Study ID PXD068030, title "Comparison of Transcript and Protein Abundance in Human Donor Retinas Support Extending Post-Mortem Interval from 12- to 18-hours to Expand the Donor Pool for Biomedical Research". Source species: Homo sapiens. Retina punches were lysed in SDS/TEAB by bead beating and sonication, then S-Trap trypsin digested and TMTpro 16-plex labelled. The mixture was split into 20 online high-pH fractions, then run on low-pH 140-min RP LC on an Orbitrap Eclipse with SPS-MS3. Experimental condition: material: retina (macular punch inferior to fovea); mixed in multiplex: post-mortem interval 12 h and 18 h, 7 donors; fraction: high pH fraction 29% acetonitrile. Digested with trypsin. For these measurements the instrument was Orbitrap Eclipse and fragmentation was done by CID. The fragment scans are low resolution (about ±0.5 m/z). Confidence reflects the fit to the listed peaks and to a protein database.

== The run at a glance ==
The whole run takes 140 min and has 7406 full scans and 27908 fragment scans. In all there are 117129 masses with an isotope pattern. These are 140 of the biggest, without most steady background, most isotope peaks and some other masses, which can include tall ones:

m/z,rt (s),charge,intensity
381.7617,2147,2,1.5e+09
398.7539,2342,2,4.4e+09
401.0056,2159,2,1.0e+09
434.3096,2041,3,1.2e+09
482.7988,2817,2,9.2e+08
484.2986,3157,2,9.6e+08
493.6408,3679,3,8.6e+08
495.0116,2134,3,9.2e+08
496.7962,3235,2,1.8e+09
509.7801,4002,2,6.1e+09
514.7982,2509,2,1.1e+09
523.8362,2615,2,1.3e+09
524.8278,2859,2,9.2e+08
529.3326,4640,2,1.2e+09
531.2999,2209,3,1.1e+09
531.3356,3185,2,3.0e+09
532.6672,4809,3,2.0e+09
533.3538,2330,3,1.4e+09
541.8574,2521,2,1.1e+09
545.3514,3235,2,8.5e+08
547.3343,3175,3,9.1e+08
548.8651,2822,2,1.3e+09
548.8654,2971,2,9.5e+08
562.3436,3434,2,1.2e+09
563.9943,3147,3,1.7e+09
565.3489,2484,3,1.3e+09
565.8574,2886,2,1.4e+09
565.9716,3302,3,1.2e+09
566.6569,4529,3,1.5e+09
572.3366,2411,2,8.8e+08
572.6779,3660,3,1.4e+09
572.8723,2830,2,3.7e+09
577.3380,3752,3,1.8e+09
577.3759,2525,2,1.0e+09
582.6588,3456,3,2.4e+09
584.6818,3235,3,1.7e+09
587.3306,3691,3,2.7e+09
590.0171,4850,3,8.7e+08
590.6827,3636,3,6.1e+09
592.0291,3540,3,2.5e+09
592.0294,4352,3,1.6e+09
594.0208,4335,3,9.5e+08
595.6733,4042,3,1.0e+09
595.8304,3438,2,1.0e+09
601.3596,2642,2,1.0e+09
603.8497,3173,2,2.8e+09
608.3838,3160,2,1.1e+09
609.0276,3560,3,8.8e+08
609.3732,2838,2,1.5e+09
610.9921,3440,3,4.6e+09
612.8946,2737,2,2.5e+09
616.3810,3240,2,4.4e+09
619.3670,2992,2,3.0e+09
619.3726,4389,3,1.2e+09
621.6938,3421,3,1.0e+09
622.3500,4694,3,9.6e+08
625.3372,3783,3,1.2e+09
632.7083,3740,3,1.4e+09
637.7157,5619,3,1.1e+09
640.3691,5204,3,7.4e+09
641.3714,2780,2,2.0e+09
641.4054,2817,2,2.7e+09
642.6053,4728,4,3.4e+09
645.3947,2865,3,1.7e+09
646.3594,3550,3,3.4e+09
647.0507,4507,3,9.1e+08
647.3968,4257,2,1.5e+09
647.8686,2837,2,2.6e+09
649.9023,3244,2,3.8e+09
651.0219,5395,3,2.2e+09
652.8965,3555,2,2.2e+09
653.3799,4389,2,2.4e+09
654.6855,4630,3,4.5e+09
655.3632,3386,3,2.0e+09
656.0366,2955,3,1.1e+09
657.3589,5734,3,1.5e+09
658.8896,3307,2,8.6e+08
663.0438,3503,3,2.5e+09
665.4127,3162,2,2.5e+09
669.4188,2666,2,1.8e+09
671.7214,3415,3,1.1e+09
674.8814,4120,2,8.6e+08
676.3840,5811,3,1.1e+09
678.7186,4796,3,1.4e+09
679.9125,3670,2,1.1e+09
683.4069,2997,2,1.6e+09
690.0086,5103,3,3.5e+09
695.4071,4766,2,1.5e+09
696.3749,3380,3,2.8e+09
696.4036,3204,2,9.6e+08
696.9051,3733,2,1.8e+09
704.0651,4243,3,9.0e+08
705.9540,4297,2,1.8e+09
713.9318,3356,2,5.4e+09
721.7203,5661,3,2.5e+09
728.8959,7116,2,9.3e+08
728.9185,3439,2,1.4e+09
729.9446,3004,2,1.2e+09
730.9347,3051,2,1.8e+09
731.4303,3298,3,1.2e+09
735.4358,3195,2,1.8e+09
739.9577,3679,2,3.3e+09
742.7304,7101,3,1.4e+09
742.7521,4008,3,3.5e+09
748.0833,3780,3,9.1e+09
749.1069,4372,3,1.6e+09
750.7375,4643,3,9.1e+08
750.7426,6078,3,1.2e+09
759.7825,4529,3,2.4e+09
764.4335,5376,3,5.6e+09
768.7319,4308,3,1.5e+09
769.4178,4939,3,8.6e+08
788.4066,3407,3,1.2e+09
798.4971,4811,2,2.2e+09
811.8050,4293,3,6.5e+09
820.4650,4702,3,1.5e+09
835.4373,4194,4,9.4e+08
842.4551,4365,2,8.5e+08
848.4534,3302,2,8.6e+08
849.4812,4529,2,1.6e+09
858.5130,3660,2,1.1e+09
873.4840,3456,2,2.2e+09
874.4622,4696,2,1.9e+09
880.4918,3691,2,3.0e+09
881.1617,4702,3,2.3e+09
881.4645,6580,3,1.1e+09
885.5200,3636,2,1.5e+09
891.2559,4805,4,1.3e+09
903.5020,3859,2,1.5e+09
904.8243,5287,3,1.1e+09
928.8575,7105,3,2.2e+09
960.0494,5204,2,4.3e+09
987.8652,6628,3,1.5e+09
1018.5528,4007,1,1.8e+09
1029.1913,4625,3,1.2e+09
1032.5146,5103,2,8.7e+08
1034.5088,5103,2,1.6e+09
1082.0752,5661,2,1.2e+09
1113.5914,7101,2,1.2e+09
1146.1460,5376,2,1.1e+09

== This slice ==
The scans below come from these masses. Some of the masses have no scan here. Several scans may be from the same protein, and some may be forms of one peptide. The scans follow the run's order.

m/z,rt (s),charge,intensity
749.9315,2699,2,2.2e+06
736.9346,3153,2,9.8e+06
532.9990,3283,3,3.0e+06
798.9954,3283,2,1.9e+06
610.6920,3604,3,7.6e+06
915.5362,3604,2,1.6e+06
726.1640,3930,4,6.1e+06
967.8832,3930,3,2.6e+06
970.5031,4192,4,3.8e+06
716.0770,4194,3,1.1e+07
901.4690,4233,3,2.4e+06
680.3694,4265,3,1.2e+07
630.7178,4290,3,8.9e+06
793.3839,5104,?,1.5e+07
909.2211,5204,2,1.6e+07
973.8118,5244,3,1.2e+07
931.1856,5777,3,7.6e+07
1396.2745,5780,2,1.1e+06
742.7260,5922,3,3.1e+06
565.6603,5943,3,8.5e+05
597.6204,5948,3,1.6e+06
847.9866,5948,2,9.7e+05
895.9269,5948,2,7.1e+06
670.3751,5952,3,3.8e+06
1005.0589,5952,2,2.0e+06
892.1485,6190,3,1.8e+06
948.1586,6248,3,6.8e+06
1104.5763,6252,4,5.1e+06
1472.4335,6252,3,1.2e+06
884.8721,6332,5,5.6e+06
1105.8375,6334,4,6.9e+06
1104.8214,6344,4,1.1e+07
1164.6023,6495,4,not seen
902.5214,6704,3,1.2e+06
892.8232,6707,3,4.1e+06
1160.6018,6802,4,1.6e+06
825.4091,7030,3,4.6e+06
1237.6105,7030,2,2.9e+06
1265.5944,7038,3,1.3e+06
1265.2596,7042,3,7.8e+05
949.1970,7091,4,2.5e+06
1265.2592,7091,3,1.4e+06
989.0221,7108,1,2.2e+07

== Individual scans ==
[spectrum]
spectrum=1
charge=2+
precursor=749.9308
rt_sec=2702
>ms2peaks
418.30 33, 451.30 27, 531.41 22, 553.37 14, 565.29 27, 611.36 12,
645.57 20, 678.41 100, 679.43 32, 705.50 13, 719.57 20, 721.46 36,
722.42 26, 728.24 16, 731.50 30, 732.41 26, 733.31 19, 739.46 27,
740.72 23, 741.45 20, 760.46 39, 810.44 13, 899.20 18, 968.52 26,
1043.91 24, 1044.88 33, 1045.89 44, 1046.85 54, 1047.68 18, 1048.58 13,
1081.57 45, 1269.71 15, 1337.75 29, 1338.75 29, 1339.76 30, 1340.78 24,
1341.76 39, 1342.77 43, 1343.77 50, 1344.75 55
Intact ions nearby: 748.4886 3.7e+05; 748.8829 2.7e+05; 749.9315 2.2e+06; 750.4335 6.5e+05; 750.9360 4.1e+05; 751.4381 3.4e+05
Annotated peaks: 1081.57 [y6], 760.46 [b4], 721.46 [y3-H2O], 418.30 [b1], 739.46 [y3], 451.30 [y1], 968.52 [y5], 531.41 [b2], 645.57 [b3], 1048.58 [b6], 611.36 [y2]
Peptide: [TMTpro]-LLNDQC[Carbamidomethyl]K[TMTpro]
Match confidence: confident
From: Nesprin-2 (SYNE2, Q8WXH0)

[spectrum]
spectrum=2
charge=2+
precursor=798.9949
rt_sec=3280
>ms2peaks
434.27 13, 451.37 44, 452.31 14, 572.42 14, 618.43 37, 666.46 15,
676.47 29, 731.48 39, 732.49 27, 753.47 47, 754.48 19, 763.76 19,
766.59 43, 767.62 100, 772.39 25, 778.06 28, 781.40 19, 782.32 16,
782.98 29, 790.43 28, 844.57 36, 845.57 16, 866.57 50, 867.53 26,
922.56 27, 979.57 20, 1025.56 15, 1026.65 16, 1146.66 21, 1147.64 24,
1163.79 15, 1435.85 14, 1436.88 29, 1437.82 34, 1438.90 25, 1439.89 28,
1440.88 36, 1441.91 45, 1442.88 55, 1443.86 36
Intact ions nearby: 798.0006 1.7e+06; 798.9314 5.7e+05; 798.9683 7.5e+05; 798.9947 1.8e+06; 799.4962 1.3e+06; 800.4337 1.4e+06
Annotated peaks: 866.57 [y5], 753.47 [y4], 451.37 [y1], 731.48 [b4], 618.43 [b3], 844.57 [b5], 867.53 [y5 iso1], 1146.66 [b8], 979.57 [y6], 754.48 [y4 iso1], 845.57 [b5 iso1], 1163.79 [y8], 666.46 [y3], 452.31 [y1 iso1], 434.27 [b1]
Peptide: [TMTpro]-EALIISNTK[TMTpro]
Match confidence: confident
From: Nesprin-2 (SYNE2, Q8WXH0)

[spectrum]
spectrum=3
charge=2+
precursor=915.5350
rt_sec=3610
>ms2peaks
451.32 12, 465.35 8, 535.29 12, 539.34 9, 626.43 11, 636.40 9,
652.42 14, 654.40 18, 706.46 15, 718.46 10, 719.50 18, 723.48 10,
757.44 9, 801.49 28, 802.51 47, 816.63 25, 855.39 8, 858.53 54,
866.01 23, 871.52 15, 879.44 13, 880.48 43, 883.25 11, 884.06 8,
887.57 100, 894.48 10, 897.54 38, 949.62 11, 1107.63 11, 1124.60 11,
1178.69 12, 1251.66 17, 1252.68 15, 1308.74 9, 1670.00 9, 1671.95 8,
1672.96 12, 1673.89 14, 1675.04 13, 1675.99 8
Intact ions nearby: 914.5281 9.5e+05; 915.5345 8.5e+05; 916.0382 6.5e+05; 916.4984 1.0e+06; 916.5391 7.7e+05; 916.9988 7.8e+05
Annotated peaks: 706.46 [y4], 652.42 [b3], 1178.69 [y10], 451.32 [y1], 1107.63 [y9], 1124.60 [b9], 949.62 [y7], 723.48 [b4], 1308.74 [b11], 539.34 [b2]
Peptide: [TMTpro]-AYIASAGADALAK[TMTpro]
Match confidence: probable
From: Striatin-3 (STRN3, Q13033)

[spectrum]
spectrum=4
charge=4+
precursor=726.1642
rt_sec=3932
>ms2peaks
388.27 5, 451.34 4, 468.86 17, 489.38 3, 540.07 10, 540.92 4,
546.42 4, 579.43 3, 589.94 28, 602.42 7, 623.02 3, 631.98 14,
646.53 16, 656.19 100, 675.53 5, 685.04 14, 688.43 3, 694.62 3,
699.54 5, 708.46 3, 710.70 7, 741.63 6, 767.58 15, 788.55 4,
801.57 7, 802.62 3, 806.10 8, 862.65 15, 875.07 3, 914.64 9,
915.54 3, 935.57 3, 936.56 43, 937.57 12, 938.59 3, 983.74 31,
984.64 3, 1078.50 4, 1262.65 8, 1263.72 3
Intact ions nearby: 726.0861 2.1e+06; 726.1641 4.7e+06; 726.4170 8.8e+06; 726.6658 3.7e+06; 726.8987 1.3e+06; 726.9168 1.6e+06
Annotated peaks: 936.56 [y5], 983.74 [b11²⁺], 589.94 [b7²⁺], 468.86 [y5²⁺], 646.53 [b8²⁺], 862.65 [y9²⁺], 767.58 [b10²⁺], 685.04 [y6²⁺], 937.57 [y5 iso1], 806.10 [y8²⁺], 741.63 [y7²⁺], 451.34 [y1], 708.46 [y3], 579.43 [y2]
Peptide: [TMTpro]-DFQQQQVLELK[TMTpro]PMEQK[TMTpro]
Match confidence: confident
From: Nesprin-2 (SYNE2, Q8WXH0)

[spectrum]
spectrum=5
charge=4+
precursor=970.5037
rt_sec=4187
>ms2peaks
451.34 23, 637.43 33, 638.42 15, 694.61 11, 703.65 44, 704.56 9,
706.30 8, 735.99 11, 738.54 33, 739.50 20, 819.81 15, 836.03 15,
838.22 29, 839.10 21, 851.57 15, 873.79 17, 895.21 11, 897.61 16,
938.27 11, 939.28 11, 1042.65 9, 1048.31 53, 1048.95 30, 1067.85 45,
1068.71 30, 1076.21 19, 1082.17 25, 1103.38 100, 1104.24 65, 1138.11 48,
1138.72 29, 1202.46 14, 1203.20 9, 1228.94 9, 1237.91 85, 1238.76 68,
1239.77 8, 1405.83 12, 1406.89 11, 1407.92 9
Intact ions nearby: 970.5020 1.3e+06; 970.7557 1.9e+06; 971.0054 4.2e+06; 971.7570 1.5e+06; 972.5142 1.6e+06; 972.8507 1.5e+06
Annotated peaks: 1103.38 [b14²⁺], 1237.91 [b17²⁺], 1067.85 [b13²⁺], 703.65 [y9²⁺], 738.54 [y3], 637.43 [y2], 838.22 [y12²⁺], 451.34 [y1], 739.50 [y3 iso1], 873.79 [y13²⁺], 851.57 [y4], 638.42 [y2 iso1], 1202.46 [b16²⁺], 1405.83 [y9], 1406.89 [y9 iso1], 895.21 [b10²⁺], 938.27 [y14²⁺]
Peptide: [TMTpro]-MPTFESEETK[TMTpro]DTEAPTAPQNSQLTWK[TMTpro]
Match confidence: probable
From: Striatin-3 (STRN3, Q13033)

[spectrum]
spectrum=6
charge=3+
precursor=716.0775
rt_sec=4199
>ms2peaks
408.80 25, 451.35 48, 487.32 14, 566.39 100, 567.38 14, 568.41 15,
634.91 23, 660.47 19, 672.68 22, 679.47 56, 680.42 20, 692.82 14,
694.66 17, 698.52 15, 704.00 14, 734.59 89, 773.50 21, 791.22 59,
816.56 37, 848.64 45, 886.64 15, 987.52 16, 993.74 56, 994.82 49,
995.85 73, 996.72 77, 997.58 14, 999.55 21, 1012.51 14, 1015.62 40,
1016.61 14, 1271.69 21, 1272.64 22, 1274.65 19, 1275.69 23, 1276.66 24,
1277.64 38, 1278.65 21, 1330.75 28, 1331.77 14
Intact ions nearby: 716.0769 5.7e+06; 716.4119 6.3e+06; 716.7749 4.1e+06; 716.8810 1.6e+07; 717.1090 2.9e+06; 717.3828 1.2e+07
Annotated peaks: 566.39 [y2], 734.59 [b9²⁺], 791.22 [b10²⁺], 679.47 [y3], 451.35 [y1], 848.64 [b11²⁺], 1015.62 [b6], 816.56 [y4], 1330.75 [b8], 408.80 [y4²⁺], 773.50 [b4], 680.42 [y3 iso1], 660.47 [b3], 886.64 [b5], 567.38 [y2 iso1], 1016.61 [b6 iso1], 1331.77 [b8 iso1]
Peptide: [TMTpro]-NIQIIEWEHLDK[TMTpro]
Match confidence: confident
From: Solute carrier family 25 member 44 (SLC25A44, Q96H78)

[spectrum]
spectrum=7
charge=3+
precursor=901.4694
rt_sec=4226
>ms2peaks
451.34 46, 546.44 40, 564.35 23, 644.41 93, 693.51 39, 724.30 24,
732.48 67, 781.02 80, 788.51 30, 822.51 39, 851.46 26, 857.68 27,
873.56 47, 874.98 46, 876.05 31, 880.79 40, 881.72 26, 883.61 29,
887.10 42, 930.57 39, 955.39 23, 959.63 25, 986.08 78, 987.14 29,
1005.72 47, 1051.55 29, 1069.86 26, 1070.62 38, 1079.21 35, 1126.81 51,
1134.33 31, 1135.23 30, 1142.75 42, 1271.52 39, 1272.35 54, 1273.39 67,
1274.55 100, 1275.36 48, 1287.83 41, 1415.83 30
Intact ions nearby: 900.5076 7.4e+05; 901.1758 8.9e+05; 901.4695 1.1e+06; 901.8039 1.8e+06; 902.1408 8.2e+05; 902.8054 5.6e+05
Annotated peaks: 644.41 [y8²⁺], 781.02 [y10²⁺], 986.08 [y14²⁺], 732.48 [b3], 1126.81 [b16²⁺], 1005.72 [b14²⁺], 451.34 [y1], 1142.75 [b7], 887.10 [y12²⁺], 1287.83 [y8], 546.44 [b2], 930.57 [b5], 693.51 [y3], 822.51 [y4], 1079.21 [y15²⁺], 1415.83 [b9], 959.63 [y5], 724.30 [y9²⁺], 564.35 [y2]
Peptide: [TMTpro]-LQWPTPDLC[Carbamidomethyl]PAC[Carbamidomethyl]HEEIK[TMTpro]
Match confidence: confident
From: Sulfhydryl oxidase 2 (QSOX2, Q6ZRP7)

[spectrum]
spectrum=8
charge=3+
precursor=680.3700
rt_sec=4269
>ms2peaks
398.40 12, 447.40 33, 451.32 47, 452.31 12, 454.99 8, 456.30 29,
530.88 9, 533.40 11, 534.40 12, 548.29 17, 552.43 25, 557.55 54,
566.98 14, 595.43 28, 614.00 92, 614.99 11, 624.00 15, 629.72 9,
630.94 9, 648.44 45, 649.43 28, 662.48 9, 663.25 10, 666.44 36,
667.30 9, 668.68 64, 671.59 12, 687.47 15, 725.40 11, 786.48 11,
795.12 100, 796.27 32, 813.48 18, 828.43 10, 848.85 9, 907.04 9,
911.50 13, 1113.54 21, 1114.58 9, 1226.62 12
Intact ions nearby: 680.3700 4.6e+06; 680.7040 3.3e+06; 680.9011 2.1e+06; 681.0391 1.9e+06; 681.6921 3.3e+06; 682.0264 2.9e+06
Annotated peaks: 795.12 [b11²⁺], 614.00 [b8²⁺], 557.55 [b7²⁺], 451.32 [y1], 648.44 [y3-H2O], 666.44 [y3], 552.43 [y2], 1113.54 [b7], 813.48 [y4], 548.29 [b7-H2O²⁺], 687.47 [b9²⁺], 911.50 [b5], 534.40 [y2-H2O], 452.31 [y1 iso1], 1226.62 [b8], 725.40 [b3], 1114.58 [b7 iso1], 667.30 [y3 iso1], 454.99 [y5-H2O²⁺]
Peptide: [TMTpro]-QYESVSDLFNTK[TMTpro]
Match confidence: confident
From: Nesprin-2 (SYNE2, Q8WXH0)

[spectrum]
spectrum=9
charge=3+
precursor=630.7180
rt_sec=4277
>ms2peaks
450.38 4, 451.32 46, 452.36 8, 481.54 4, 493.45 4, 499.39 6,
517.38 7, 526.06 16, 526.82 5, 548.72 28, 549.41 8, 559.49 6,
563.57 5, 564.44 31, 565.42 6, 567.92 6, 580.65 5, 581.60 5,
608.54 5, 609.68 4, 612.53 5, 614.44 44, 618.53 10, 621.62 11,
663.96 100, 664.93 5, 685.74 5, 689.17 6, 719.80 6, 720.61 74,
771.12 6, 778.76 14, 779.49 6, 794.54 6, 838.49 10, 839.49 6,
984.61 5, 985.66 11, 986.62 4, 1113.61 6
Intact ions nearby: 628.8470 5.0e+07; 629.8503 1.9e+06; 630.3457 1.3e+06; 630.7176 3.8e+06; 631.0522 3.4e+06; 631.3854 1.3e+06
Annotated peaks: 663.96 [b9²⁺], 720.61 [b10²⁺], 451.32 [y1], 614.44 [b8²⁺], 564.44 [y2], 548.72 [b7²⁺], 452.36 [y1 iso1], 565.42 [y2 iso1], 794.54 [y4], 499.39 [b6²⁺]
Peptide: [TMTpro]-HVLVEDVMVLK[TMTpro]
Match confidence: confident
From: Nesprin-2 (SYNE2, Q8WXH0)

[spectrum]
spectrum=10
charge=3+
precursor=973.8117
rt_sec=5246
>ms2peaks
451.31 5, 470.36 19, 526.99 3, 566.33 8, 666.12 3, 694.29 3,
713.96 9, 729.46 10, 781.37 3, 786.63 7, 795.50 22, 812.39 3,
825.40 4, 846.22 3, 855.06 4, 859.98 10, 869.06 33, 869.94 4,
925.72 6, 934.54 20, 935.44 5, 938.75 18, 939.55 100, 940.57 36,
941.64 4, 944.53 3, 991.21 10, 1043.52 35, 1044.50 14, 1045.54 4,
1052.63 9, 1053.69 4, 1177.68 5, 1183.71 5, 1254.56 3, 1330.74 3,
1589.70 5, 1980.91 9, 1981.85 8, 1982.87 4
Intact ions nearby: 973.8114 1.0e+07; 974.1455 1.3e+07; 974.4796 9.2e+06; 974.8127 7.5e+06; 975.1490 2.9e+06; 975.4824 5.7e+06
Annotated peaks: 939.55 [y5], 940.57 [y5 iso1], 1043.52 [b6], 869.06 [b12²⁺], 795.50 [b11²⁺], 934.54 [b13²⁺], 470.36 [y5²⁺], 938.75 [y13²⁺], 1044.50 [b6 iso1], 859.98 [b12-H2O²⁺], 991.21 [b14²⁺], 729.46 [y3], 1052.63 [y6], 713.96 [b10²⁺], 1980.91 [b14], 566.33 [y2], 1981.85 [b14 iso1], 1183.71 [y7], 1177.68 [b17²⁺], 451.31 [y1], 1589.70 [b11], 1053.69 [y6 iso1], 666.12 [y8²⁺], 1254.56 [b8], 812.39 [b4], 526.99 [y6²⁺], 944.53 [a5], 1330.74 [y8]
Peptide: [TMTpro]-YQTDC[Carbamidomethyl]APNN[Deamidated]GYFMIPLYDK[TMTpro]
Match confidence: probable
From: BOS complex subunit NOMO1 (NOMO1, Q15155) (or a close relative)

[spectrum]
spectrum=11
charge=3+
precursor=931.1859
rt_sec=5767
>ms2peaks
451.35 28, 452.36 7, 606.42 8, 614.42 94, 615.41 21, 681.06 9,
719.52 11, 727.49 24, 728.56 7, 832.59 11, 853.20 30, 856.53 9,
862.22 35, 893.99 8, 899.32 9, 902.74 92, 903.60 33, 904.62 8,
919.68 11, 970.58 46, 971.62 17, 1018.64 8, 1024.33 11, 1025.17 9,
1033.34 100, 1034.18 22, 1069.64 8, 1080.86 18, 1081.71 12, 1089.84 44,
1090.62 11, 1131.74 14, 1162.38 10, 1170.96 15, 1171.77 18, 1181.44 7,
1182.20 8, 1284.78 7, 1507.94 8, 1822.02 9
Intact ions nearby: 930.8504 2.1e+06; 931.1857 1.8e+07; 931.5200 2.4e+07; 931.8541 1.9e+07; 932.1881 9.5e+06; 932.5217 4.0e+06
Annotated peaks: 1033.34 [b16²⁺], 614.42 [y2], 902.74 [b14-H2O²⁺], 970.58 [y5], 1089.84 [b17²⁺], 862.22 [b13²⁺], 853.20 [b13-H2O²⁺], 451.35 [y1], 727.49 [y3], 615.41 [y2 iso1], 1080.86 [b17-H2O²⁺], 971.62 [y5 iso1], 1170.96 [b18²⁺], 1131.74 [b8], 1024.33 [b16-H2O²⁺], 719.52 [b4], 832.59 [b5], 1162.38 [b18-H2O²⁺], 681.06 [b10²⁺], 856.53 [y4], 1822.02 [b14], 1507.94 [b11], 1069.64 [y6], 606.42 [b3], 1018.64 [b7], 728.56 [y3 iso1], 1284.78 [y8], 452.36 [y1 iso1]
Peptide: [TMTpro]-TTVLLADINDFNTVNEIYK[TMTpro]
Match confidence: confident
From: 2-iminobutanoate/2-iminopropanoate deaminase (RIDA, P52758)

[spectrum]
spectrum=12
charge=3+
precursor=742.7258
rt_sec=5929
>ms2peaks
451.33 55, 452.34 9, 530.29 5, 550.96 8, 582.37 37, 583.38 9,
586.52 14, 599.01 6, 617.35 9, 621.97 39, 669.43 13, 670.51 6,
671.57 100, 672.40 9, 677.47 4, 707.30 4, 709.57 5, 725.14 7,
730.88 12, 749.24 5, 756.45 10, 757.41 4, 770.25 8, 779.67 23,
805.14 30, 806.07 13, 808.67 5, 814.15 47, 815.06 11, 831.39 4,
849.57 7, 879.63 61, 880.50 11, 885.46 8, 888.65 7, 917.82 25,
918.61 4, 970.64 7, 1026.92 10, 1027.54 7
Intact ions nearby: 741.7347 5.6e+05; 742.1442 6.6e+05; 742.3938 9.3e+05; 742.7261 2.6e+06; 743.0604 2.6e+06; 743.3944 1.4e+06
Annotated peaks: 671.57 [b9²⁺], 879.63 [b13-H2O²⁺], 451.33 [y1], 814.15 [b12-H2O²⁺], 621.97 [b8²⁺], 582.37 [y2], 779.67 [b11²⁺], 586.52 [b7²⁺], 669.43 [y3], 756.45 [y4], 452.34 [y1 iso1], 583.38 [y2 iso1], 550.96 [b6²⁺], 885.46 [y5], 888.65 [b13²⁺], 670.51 [y3 iso1]
Peptide: [TMTpro]-DFQEYLAAVESSMK[TMTpro]
Match confidence: probable
From: Nesprin-2 (SYNE2, Q8WXH0)

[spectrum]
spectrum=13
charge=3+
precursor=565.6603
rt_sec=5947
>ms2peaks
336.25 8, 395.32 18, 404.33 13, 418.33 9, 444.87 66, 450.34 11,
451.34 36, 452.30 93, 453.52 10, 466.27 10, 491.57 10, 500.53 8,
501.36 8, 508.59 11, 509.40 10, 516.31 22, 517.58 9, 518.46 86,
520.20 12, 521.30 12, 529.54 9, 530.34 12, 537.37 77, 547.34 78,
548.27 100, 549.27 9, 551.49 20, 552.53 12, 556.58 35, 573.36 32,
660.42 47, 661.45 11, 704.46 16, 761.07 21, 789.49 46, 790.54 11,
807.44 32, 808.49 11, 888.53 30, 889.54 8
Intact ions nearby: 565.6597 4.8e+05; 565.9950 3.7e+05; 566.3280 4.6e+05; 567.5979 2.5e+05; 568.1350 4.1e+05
Annotated peaks: 518.46 [y9²⁺ or b6²⁺], 547.34 [b2], 444.87 [b5²⁺ or y8-H2O²⁺], 660.42 [b3 or y6], 789.49 [b4], 807.44 [y7], 573.36 [y5], 888.53 [b5], 516.31 [y4], 761.07 [b11²⁺], 395.32 [y7-H2O²⁺ or b4²⁺], 704.46 [b10²⁺], 404.33 [y7²⁺], 790.54 [b4 iso1], 808.49 [y7 iso1], 889.54 [b5 iso1]
Peptide: [TMTpro]-EILEVFSGDLLR
Match confidence: confident
From: Usherin (USH2A, O75445)

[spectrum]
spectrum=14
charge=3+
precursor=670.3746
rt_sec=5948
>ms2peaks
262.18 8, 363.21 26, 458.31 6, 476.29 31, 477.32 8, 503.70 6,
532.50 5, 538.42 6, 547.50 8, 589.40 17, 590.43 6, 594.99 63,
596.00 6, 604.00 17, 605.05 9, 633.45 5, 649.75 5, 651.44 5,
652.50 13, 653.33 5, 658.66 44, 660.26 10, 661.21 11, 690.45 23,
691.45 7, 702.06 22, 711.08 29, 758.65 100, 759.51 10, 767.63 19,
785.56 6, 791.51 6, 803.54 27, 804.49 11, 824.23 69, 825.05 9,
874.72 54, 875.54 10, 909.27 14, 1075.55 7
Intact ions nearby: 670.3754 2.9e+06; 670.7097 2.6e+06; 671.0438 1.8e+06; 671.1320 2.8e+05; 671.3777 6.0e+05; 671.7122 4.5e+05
Annotated peaks: 758.65 [b12-H2O²⁺], 824.23 [b13²⁺], 594.99 [b9-H2O²⁺], 874.72 [b14²⁺], 476.29 [y4], 711.08 [b11²⁺], 803.54 [y7], 363.21 [y3], 690.45 [y6], 702.06 [b11-H2O²⁺], 767.63 [b12²⁺], 589.40 [y5], 604.00 [b9²⁺], 909.27 [b15-H2O²⁺], 804.49 [y7 iso1], 660.26 [b10²⁺], 262.18 [y2], 547.50 [b8²⁺], 477.32 [y4 iso1], 691.45 [y6 iso1], 1075.55 [b8-H2O], 538.42 [b8-H2O²⁺], 785.56 [y7-H2O], 590.43 [y5 iso1], 651.44 [b10-H2O²⁺], 633.45 [b4], 532.50 [b3]
Peptide: [TMTpro]-GLGTDEESILTLLTSR
Match confidence: confident
From: Annexin A5 (ANXA5, P08758)

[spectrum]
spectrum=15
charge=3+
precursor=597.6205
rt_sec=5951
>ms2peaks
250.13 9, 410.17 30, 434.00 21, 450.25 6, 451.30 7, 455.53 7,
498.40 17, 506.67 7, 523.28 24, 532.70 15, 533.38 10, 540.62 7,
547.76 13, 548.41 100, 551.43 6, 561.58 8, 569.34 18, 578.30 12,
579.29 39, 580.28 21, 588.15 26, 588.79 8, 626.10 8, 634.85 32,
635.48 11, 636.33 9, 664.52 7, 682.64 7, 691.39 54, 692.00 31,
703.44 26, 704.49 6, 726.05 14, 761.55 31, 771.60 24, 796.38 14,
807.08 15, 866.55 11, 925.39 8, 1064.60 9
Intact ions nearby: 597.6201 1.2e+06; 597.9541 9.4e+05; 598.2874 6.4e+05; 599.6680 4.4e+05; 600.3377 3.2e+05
Annotated peaks: 691.39 [b9²⁺], 634.85 [b8²⁺], 410.17 [y3], 703.44 [b4], 771.60 [b10²⁺], 523.28 [y4], 434.00 [b5²⁺], 569.34 [b7-H2O²⁺], 498.40 [b6²⁺], 807.08 [b11²⁺], 796.38 [y6], 578.30 [b7²⁺], 866.55 [b5], 533.38 [b2], 636.33 [y5], 250.13 [y2], 626.10 [b8-H2O²⁺], 925.39 [y7], 682.64 [b9-H2O²⁺], 704.49 [b4 iso1]
Peptide: [TMTpro]-LDGLYEC[Carbamidomethyl]ILC[Carbamidomethyl]AC[Carbamidomethyl]
Match confidence: probable
From: Succinate dehydrogenase [ubiquinone] iron-sulfur subunit, mitochondrial (SDHB, P21912)

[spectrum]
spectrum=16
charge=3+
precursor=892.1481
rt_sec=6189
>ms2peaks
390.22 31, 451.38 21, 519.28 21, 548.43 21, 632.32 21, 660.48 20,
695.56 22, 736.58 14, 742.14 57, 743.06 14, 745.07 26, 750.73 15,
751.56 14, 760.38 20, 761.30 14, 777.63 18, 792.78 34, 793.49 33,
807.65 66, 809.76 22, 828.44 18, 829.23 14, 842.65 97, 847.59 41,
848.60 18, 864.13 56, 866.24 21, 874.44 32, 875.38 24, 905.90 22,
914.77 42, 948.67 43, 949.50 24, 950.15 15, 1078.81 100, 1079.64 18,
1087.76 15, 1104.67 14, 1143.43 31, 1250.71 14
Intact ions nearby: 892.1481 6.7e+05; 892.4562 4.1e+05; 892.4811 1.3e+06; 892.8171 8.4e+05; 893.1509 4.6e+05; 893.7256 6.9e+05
Annotated peaks: 1078.81 [b16²⁺], 807.65 [b11²⁺], 742.14 [b10-H2O²⁺], 864.13 [b12²⁺], 948.67 [y8], 914.77 [b13²⁺], 847.59 [y7], 1143.43 [b17²⁺], 390.22 [y3], 949.50 [y8 iso1], 519.28 [y4], 632.32 [y5], 760.38 [y6], 848.60 [y7 iso1], 828.44 [b5-NH3], 1087.76 [b7], 1250.71 [b8 or b19²⁺]
Peptide: [TMTpro]-IDALQLEYSYLLTSQLESQR
Match confidence: probable
From: BRCA1-associated protein (BRAP, Q7Z569)

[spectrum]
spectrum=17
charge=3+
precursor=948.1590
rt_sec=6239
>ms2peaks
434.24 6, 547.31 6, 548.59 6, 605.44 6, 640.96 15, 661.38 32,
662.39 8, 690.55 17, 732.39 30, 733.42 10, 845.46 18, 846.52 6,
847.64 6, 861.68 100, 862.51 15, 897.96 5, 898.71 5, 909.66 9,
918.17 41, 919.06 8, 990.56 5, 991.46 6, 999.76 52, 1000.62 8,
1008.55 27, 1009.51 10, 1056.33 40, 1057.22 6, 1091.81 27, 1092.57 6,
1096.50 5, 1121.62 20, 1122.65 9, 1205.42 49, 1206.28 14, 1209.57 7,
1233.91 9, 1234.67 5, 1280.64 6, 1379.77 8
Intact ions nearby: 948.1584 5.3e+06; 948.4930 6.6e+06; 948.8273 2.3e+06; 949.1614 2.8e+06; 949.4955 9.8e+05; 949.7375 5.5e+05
Annotated peaks: 861.68 [b14²⁺], 999.76 [b16²⁺], 1205.42 [b20²⁺], 918.17 [b15²⁺], 1056.33 [b17²⁺], 661.38 [y6], 732.39 [y7], 1091.81 [b18²⁺], 1008.55 [y9], 1121.62 [y10], 845.46 [y8], 690.55 [b11²⁺], 640.96 [b10²⁺], 1009.51 [y9 iso1], 733.42 [y7 iso1], 1233.91 [b21²⁺], 1122.65 [y10 iso1], 1379.77 [b11], 662.39 [y6 iso1], 1209.57 [b9], 605.44 [b9²⁺], 991.46 [y9-NH3], 547.31 [y5], 434.24 [y4], 846.52 [y8 iso1], 1280.64 [b10], 1096.50 [b8]
Peptide: [TMTpro]-DGSTATC[Carbamidomethyl]VLAVDNILYIANLGDSR
Match confidence: confident
From: Integrin-linked kinase-associated serine/threonine phosphatase 2C (ILKAP, Q9H0C8)

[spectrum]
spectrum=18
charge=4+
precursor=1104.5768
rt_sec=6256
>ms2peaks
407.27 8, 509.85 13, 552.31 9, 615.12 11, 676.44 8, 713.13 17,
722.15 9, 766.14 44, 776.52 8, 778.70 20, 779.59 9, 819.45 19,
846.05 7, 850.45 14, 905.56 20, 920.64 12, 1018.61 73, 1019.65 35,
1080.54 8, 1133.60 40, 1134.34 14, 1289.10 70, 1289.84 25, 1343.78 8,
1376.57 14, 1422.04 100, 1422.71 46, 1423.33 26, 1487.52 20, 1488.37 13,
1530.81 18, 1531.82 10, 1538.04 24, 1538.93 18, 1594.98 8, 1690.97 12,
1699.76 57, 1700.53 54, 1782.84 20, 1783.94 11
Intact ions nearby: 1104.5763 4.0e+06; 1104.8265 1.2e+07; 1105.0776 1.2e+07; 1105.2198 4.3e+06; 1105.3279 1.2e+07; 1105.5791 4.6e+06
Annotated peaks: 1422.04 [y25²⁺], 1018.61 [b7], 1289.10 [b21²⁺], 1699.76 [y30²⁺], 1133.60 [y30³⁺], 1019.65 [b7 iso1], 1538.04 [y27²⁺], 905.56 [b6], 1487.52 [y26²⁺], 850.45 [y7], 509.85 [b7²⁺], 920.64 [y16²⁺], 615.12 [b9²⁺], 722.15 [b11²⁺], 552.31 [y4], 1080.54 [y9], 676.44 [b4], 776.52 [y6-NH3]
Peptide: [TMTpro]-NGSITQIPILTMPNDDITHPIPDLTGYITEGQIYVDR
Match confidence: probable
From: V-type proton ATPase subunit B, brain isoform (ATP6V1B2, P21281)

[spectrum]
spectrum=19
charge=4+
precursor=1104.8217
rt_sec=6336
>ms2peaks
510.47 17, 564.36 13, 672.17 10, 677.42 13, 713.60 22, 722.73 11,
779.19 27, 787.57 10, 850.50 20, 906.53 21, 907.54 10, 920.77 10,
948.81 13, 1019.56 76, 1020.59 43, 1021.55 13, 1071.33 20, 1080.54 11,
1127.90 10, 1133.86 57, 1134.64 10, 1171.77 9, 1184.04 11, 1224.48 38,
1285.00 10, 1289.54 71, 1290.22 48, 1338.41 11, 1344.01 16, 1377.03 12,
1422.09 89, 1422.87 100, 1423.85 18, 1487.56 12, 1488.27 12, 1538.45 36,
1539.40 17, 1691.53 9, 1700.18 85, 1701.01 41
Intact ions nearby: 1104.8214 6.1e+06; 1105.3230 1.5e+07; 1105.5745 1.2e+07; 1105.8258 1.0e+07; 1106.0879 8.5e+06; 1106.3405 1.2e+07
Compared with scan 18, this peptide measures about 0.98 Da heavier. Recurring here: that scan's b21²⁺, y7, y9, y16²⁺, y25²⁺ and y26²⁺.
Annotated peaks: 1422.09 [y25²⁺], 1019.56 [b7], 1289.54 [b21²⁺], 1020.59 [b7 iso1], 906.53 [b6], 850.50 [y7], 510.47 [b7²⁺], 564.36 [b3], 677.42 [b4], 1487.56 [y26²⁺], 1184.04 [b19²⁺], 1080.54 [y9], 1285.00 [y34³⁺], 907.54 [b6 iso1], 920.77 [y16²⁺], 672.17 [b10²⁺]
Peptide: [TMTpro]-N[Deamidated]GSITQIPILTMPNDDITHPIPDLTGYITEGQIYVDR
Match confidence: probable
From: V-type proton ATPase subunit B, brain isoform (ATP6V1B2, P21281)

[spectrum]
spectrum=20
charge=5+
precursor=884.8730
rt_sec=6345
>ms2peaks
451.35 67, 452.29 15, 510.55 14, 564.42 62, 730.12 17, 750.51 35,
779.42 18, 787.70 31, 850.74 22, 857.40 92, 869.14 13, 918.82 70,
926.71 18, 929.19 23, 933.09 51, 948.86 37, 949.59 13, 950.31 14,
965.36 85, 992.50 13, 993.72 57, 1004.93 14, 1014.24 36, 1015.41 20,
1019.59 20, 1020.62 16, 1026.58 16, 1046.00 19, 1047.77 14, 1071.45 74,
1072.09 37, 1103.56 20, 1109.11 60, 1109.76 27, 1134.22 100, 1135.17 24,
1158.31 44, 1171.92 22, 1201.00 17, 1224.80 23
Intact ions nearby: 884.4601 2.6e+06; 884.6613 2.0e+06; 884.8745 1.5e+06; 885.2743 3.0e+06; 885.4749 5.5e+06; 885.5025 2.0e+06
Annotated peaks: 1071.45 [b17²⁺], 451.35 [y1], 564.42 [y2], 1014.24 [b16²⁺], 750.51 [y4], 787.70 [b11²⁺], 929.19 [b14²⁺], 1171.92 [b19²⁺], 926.71 [y14²⁺], 730.12 [b10²⁺], 949.59 [y6]
Peptide: [TMTpro]-M[Oxidation]LVVLLQANRDPDAGIDEAQVEQDAQALFQAGELK[TMTpro]
Match confidence: probable
From: Annexin A5 (ANXA5, P08758)

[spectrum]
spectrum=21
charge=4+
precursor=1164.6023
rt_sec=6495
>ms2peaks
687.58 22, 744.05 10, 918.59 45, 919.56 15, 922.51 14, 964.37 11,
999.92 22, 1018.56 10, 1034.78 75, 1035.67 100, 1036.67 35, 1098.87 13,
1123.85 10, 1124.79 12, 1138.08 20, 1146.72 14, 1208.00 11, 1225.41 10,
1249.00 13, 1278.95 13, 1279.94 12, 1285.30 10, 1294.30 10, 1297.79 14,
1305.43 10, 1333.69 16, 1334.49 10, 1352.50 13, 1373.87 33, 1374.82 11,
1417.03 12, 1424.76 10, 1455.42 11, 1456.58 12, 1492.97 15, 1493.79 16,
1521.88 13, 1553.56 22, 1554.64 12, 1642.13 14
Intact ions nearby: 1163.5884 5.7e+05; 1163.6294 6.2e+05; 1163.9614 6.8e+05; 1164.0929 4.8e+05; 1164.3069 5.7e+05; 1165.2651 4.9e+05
Annotated peaks: 1035.67 [b6], 1034.78 [y17²⁺], 918.59 [y5], 1036.67 [b6 iso1], 1373.87 [y10], 687.58 [y10²⁺], 919.56 [y5 iso1], 1642.13 [b27²⁺], 922.51 [b5], 1352.50 [y22²⁺], 1417.03 [y23²⁺], 1374.82 [y10 iso1], 744.05 [y11²⁺], 1018.56 [b6-NH3]
Peptide: [TMTpro]-YNLNLLPGM[Oxidation]SEDGVEYDDLEPNSLAVIPGMGIPEQLK[TMTpro]
Match confidence: probable
From: pre-mRNA 3' end processing protein WDR33 (WDR33, Q9C0J8)

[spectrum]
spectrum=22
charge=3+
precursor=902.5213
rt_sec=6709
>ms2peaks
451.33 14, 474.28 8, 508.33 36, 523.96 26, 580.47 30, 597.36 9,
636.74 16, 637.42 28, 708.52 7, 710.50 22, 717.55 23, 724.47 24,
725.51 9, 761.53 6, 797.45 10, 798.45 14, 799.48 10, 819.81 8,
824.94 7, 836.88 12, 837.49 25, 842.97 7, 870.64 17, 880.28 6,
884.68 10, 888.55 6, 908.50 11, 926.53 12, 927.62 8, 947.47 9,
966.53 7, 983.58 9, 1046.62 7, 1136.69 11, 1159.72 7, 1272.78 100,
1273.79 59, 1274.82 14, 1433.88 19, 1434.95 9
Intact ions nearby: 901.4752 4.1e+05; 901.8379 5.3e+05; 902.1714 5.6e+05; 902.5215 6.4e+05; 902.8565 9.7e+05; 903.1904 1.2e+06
Annotated peaks: 1272.78 [b9], 1273.79 [b9 iso1], 508.33 [y2], 580.47 [b8²⁺], 637.42 [y3], 523.96 [b7²⁺], 837.49 [y5], 724.47 [y4], 717.55 [y11²⁺], 1433.88 [y11], 870.64 [b14²⁺], 451.33 [y1], 926.53 [b15-H2O²⁺ or b15-NH3²⁺], 1136.69 [y8], 1434.95 [y11 iso1], 947.47 [b6], 725.51 [y4 iso1], 474.28 [b6²⁺], 708.52 [y11-H2O²⁺], 966.53 [y6], 1046.62 [b7], 1159.72 [b8], 761.53 [b4], 880.28 [y14²⁺]
Peptide: [TMTpro]-DDIIGEVLIPLSGIELSEGK[TMTpro]
Match confidence: confident
From: Synaptotagmin-4 (SYT4, Q9H2B2)

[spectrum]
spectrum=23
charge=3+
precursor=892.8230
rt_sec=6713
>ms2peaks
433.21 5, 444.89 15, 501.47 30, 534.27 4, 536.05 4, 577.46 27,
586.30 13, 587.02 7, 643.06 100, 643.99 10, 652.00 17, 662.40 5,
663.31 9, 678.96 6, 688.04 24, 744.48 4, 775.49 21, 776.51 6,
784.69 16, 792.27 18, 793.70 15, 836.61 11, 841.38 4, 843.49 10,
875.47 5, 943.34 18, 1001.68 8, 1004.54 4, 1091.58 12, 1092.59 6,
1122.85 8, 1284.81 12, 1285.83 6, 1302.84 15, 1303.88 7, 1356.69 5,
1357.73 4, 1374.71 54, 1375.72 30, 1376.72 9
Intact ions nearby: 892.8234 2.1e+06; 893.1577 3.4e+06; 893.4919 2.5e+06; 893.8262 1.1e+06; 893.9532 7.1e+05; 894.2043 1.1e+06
Annotated peaks: 643.06 [b9-H2O²⁺], 1374.71 [y12], 1375.72 [y12 iso1], 501.47 [b6²⁺], 688.04 [y12²⁺], 775.49 [b4], 943.34 [b15²⁺], 792.27 [y6], 652.00 [b9²⁺], 784.69 [b12-H2O²⁺], 444.89 [b5²⁺], 793.70 [b12²⁺], 1302.84 [b9], 1091.58 [y9], 1284.81 [b9-H2O], 663.31 [y5], 1122.85 [b18²⁺], 1001.68 [b6], 587.02 [y10-H2O²⁺], 1303.88 [b9 iso1], 1285.83 [b9-H2O iso1], 1092.59 [y9 iso1], 776.51 [b4 iso1], 678.96 [y12-H2O²⁺], 1356.69 [y12-H2O], 433.21 [y3], 662.40 [b3], 534.27 [y4], 1004.54 [y8], 1357.73 [y12-H2O iso1]
Peptide: [TMTpro]-DLEILISTLPSVSLVEETEER
Match confidence: confident
From: Nesprin-2 (SYNE2, Q8WXH0)

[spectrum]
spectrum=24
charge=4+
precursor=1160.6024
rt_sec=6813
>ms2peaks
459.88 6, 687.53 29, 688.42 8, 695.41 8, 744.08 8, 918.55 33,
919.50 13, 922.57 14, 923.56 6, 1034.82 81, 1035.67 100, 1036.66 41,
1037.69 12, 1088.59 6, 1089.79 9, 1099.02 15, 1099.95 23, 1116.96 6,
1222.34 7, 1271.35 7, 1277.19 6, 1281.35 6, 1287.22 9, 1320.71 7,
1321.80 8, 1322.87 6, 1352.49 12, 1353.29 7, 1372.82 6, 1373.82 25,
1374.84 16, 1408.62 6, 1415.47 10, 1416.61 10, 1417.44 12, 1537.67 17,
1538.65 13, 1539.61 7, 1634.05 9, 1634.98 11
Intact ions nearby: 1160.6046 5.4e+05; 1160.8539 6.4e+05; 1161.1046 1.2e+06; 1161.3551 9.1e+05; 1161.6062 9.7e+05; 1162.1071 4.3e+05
Compared with scan 21, this peptide measures about 16.00 Da lighter. Recurring here: scan 21's b5, b6, y5, y10, y10²⁺, y11²⁺, y17²⁺ and y22²⁺. Shifted by that mass, divided by the ion's charge: that scan's b27²⁺ to 1634.05.
Annotated peaks: 1035.67 [b6], 1034.82 [y17²⁺], 1036.66 [b6 iso1], 918.55 [y5], 687.53 [y10²⁺], 1373.82 [y10], 1374.84 [y10 iso1], 1099.02 [y18²⁺], 922.57 [b5], 919.50 [y5 iso1], 1352.49 [y22²⁺], 1634.05 [b27²⁺], 744.08 [y11²⁺], 695.41 [b3], 1222.34 [b19²⁺], 1320.71 [b9], 923.56 [b5 iso1], 1088.59 [y7], 459.88 [y5²⁺]
Peptide: [TMTpro]-YNLNLLPGMSEDGVEYDDLEPNSLAVIPGMGIPEQLK[TMTpro]
Match confidence: probable
From: pre-mRNA 3' end processing protein WDR33 (WDR33, Q9C0J8)

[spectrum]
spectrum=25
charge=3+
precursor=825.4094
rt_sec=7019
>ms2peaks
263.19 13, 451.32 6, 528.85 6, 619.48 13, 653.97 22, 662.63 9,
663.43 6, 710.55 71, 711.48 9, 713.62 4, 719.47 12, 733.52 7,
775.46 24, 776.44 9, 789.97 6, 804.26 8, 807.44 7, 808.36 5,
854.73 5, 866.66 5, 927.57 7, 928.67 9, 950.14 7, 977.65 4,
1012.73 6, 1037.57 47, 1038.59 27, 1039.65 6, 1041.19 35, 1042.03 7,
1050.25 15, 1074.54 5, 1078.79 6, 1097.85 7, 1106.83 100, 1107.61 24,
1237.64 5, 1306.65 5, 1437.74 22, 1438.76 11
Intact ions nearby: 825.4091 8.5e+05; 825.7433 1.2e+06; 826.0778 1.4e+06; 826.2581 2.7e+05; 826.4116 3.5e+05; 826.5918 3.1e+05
Annotated peaks: 1106.83 [b18²⁺], 710.55 [b10-H2O²⁺], 1037.57 [y10], 1041.19 [b17-H2O²⁺], 1038.59 [y10 iso1], 1437.74 [b10], 1050.25 [b17²⁺], 263.19 [y2], 619.48 [b8²⁺ or y12²⁺], 719.47 [b10²⁺], 1438.76 [b10 iso1], 1097.85 [b18-H2O²⁺], 950.14 [b15²⁺], 927.57 [b6], 1306.65 [b9-H2O], 1074.54 [b7]
Peptide: [TMTpro]-EDGSFSFYSLPSGGYTVIPF
Match confidence: probable
From: BOS complex subunit NOMO1 (NOMO1, Q15155) (or a close relative)

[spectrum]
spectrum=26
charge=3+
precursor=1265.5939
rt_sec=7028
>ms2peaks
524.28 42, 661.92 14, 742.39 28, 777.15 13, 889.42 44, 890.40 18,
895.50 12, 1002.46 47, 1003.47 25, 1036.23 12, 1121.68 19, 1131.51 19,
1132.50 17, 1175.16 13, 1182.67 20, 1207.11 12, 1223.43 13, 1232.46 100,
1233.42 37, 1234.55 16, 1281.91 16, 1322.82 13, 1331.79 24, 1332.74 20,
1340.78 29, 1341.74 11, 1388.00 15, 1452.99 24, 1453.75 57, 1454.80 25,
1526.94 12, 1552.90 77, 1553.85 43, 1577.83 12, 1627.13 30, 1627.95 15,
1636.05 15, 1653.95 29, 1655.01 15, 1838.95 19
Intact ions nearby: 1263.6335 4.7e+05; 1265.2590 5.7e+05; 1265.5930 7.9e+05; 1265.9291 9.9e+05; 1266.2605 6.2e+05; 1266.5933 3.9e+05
Annotated peaks: 1232.46 [y10 or b20²⁺], 1552.90 [b12], 1002.46 [y8], 889.42 [y7], 1553.85 [b12 iso1], 524.28 [y4], 1627.13 [b27-H2O²⁺], 1340.78 [b10], 1653.95 [b13], 742.39 [y6], 1003.47 [y8 iso1], 1331.79 [y11], 1182.67 [b8], 1332.74 [y11 iso1], 1121.68 [y19²⁺], 1838.95 [b15], 1131.51 [y9], 890.40 [y7 iso1], 1281.91 [b21²⁺], 1388.00 [b23-H2O²⁺], 1655.01 [b13 iso1], 1223.43 [b20-H2O²⁺], 777.15 [b12²⁺], 1526.94 [b25²⁺], 1036.23 [b17-H2O²⁺], 895.50 [b5], 1341.74 [b10 iso1]
Peptide: [TMTpro]-SNLFEDATSALVTGQSYENMVTEIM[Oxidation]SMGYER at M+1
Match confidence: likely
Could also be: [TMTpro]-SNLFEDATSALVTGQSYENMVTEIMSM[Oxidation]GYER at M+1, unlikely
From: UV excision repair protein RAD23 homolog B (RAD23B, P54727)

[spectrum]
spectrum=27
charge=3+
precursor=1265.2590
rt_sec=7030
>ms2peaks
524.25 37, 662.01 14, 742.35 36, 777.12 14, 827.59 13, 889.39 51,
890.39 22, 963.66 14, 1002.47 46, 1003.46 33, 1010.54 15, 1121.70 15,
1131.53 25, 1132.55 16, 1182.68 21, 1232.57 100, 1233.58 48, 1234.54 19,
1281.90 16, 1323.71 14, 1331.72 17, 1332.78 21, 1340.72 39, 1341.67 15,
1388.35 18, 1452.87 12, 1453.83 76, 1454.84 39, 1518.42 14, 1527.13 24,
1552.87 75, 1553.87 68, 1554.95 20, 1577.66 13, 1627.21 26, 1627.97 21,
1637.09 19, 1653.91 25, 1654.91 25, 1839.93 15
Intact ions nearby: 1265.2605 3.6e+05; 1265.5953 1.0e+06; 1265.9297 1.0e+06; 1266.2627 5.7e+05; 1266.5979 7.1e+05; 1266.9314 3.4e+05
Annotated peaks: 1232.57 [y10], 1453.83 [b11], 1552.87 [b12], 1553.87 [b12 iso1], 889.39 [y7], 1233.58 [y10 iso1], 1002.47 [y8], 1340.72 [b10], 1454.84 [b11 iso1], 524.25 [y4], 742.35 [y6], 1003.46 [y8 iso1], 1654.91 [b13 iso1], 1131.53 [y9], 1653.91 [b13], 1527.13 [b25²⁺], 890.39 [y7 iso1], 1182.68 [b8], 1331.72 [y11], 1132.55 [y9 iso1], 1281.90 [b21²⁺], 1121.70 [y19²⁺], 1341.67 [b10 iso1], 1010.54 [b6], 777.12 [b12²⁺], 963.66 [b16²⁺], 827.59 [b13²⁺]
Peptide: [TMTpro]-SNLFEDATSALVTGQSYENMVTEIM[Oxidation]SMGYER
Match confidence: likely
Could also be: [TMTpro]-SNLFEDATSALVTGQSYENMVTEIMSM[Oxidation]GYER, unlikely
From: UV excision repair protein RAD23 homolog B (RAD23B, P54727)

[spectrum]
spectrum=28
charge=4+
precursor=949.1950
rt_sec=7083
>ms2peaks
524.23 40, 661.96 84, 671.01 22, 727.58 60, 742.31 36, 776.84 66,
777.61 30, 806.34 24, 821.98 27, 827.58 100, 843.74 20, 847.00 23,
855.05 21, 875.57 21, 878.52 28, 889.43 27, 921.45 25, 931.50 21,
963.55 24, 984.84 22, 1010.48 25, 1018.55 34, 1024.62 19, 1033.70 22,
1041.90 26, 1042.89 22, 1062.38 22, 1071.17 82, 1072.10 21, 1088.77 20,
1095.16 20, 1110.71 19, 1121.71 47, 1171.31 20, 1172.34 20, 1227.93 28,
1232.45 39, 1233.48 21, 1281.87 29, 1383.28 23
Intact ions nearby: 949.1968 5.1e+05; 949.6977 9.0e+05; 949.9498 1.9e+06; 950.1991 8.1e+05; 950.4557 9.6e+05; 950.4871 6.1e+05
Annotated peaks: 827.58 [b13²⁺], 1071.17 [y18²⁺], 727.58 [b11²⁺], 1121.71 [y19²⁺], 524.23 [y4], 1232.45 [y10], 742.31 [y6], 1281.87 [b21²⁺], 878.52 [b5-NH3], 1227.93 [y21²⁺], 889.43 [y7], 1010.48 [b6], 963.55 [b16²⁺], 671.01 [b10²⁺], 1233.48 [y10 iso1], 1171.31 [y20²⁺]
Peptide: [TMTpro]-SNLFEDATSALVTGQSYENMVTEIM[Oxidation]SMGYER
Match confidence: probable
From: UV excision repair protein RAD23 homolog B (RAD23B, P54727)

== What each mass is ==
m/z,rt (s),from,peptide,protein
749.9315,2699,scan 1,[TMTpro]-LLNDQC[Carbamidomethyl]K[TMTpro],SYNE2
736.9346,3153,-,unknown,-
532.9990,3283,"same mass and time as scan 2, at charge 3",[TMTpro]-EALIISNTK[TMTpro],SYNE2
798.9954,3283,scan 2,[TMTpro]-EALIISNTK[TMTpro],SYNE2
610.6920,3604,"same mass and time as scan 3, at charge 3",[TMTpro]-AYIASAGADALAK[TMTpro],STRN3
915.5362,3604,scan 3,[TMTpro]-AYIASAGADALAK[TMTpro],STRN3
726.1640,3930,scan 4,[TMTpro]-DFQQQQVLELK[TMTpro]PMEQK[TMTpro],SYNE2
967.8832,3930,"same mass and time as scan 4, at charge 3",[TMTpro]-DFQQQQVLELK[TMTpro]PMEQK[TMTpro],SYNE2
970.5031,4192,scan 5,[TMTpro]-MPTFESEETK[TMTpro]DTEAPTAPQNSQLTWK[TMTpro],STRN3
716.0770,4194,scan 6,[TMTpro]-NIQIIEWEHLDK[TMTpro],SLC25A44
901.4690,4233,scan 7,[TMTpro]-LQWPTPDLC[Carbamidomethyl]PAC[Carbamidomethyl]HEEIK[TMTpro],QSOX2
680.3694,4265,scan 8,[TMTpro]-QYESVSDLFNTK[TMTpro],SYNE2
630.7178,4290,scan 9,[TMTpro]-HVLVEDVMVLK[TMTpro],SYNE2
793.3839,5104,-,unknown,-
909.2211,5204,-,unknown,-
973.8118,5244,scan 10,[TMTpro]-YQTDC[Carbamidomethyl]APNN[Deamidated]GYFMIPLYDK[TMTpro],NOMO1 (or a close relative)
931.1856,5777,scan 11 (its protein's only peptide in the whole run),[TMTpro]-TTVLLADINDFNTVNEIYK[TMTpro],RIDA (rests on one peptide)
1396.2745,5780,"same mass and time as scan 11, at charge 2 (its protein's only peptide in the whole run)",[TMTpro]-TTVLLADINDFNTVNEIYK[TMTpro],RIDA (rests on one peptide)
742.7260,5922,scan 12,[TMTpro]-DFQEYLAAVESSMK[TMTpro],SYNE2
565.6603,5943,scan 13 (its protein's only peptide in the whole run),[TMTpro]-EILEVFSGDLLR,USH2A (rests on one peptide)
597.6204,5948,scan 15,[TMTpro]-LDGLYEC[Carbamidomethyl]ILC[Carbamidomethyl]AC[Carbamidomethyl],SDHB
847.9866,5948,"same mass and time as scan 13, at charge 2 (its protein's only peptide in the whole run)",[TMTpro]-EILEVFSGDLLR,USH2A (rests on one peptide)
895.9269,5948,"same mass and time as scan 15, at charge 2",[TMTpro]-LDGLYEC[Carbamidomethyl]ILC[Carbamidomethyl]AC[Carbamidomethyl],SDHB
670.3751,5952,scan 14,[TMTpro]-GLGTDEESILTLLTSR,ANXA5
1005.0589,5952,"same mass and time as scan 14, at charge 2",[TMTpro]-GLGTDEESILTLLTSR,ANXA5
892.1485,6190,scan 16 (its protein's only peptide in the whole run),[TMTpro]-IDALQLEYSYLLTSQLESQR,BRAP (rests on one peptide)
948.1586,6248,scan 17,[TMTpro]-DGSTATC[Carbamidomethyl]VLAVDNILYIANLGDSR,ILKAP
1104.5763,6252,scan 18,[TMTpro]-NGSITQIPILTMPNDDITHPIPDLTGYITEGQIYVDR,ATP6V1B2
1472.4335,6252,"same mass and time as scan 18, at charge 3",[TMTpro]-NGSITQIPILTMPNDDITHPIPDLTGYITEGQIYVDR,ATP6V1B2
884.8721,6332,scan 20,[TMTpro]-M[Oxidation]LVVLLQANRDPDAGIDEAQVEQDAQALFQAGELK[TMTpro],ANXA5
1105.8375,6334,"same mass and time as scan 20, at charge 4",[TMTpro]-M[Oxidation]LVVLLQANRDPDAGIDEAQVEQDAQALFQAGELK[TMTpro],ANXA5
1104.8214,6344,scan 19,[TMTpro]-N[Deamidated]GSITQIPILTMPNDDITHPIPDLTGYITEGQIYVDR,ATP6V1B2
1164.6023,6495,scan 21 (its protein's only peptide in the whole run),[TMTpro]-YNLNLLPGM[Oxidation]SEDGVEYDDLEPNSLAVIPGMGIPEQLK[TMTpro],WDR33 (rests on one peptide)
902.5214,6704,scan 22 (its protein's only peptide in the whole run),[TMTpro]-DDIIGEVLIPLSGIELSEGK[TMTpro],SYT4 (rests on one peptide)
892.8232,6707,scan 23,[TMTpro]-DLEILISTLPSVSLVEETEER,SYNE2
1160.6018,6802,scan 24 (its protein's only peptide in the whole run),[TMTpro]-YNLNLLPGMSEDGVEYDDLEPNSLAVIPGMGIPEQLK[TMTpro],WDR33 (rests on one peptide)
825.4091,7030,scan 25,[TMTpro]-EDGSFSFYSLPSGGYTVIPF,NOMO1 (or a close relative)
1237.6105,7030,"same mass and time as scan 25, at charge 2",[TMTpro]-EDGSFSFYSLPSGGYTVIPF,NOMO1 (or a close relative)
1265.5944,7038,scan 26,[TMTpro]-SNLFEDATSALVTGQSYENMVTEIM[Oxidation]SMGYER at M+1 (site uncertain),RAD23B
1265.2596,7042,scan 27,[TMTpro]-SNLFEDATSALVTGQSYENMVTEIM[Oxidation]SMGYER (site uncertain),RAD23B
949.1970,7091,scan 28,[TMTpro]-SNLFEDATSALVTGQSYENMVTEIM[Oxidation]SMGYER,RAD23B
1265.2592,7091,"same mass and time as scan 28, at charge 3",[TMTpro]-SNLFEDATSALVTGQSYENMVTEIM[Oxidation]SMGYER,RAD23B
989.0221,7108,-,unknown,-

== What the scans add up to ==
- Scans 1, 2, 4, 8, 9, 12 and 23: 7 peptides of Nesprin-2 (SYNE2, Q8WXH0). These scans cover residues 883-891, 1817-1828, 1839-1845, 2524-2537, 4381-4396, 4853-4873 and 5878-5888 of its 6885 residues.
- Scans 3 and 5: 2 peptides of Striatin-3 (STRN3, Q13033). These scans cover residues 148-173 and 782-794 of its 797 residues.
- Scans 10 and 25: 2 peptides of BOS complex subunit NOMO1 (NOMO1, Q15155). These scans cover residues 67-85 and 275-294 of its 1222 residues. Each could also come from a close relative.
- Scans 14 and 20: 2 peptides of Annexin A5 (ANXA5, P08758). These scans cover residues 30-45 and 152-186 of its 320 residues.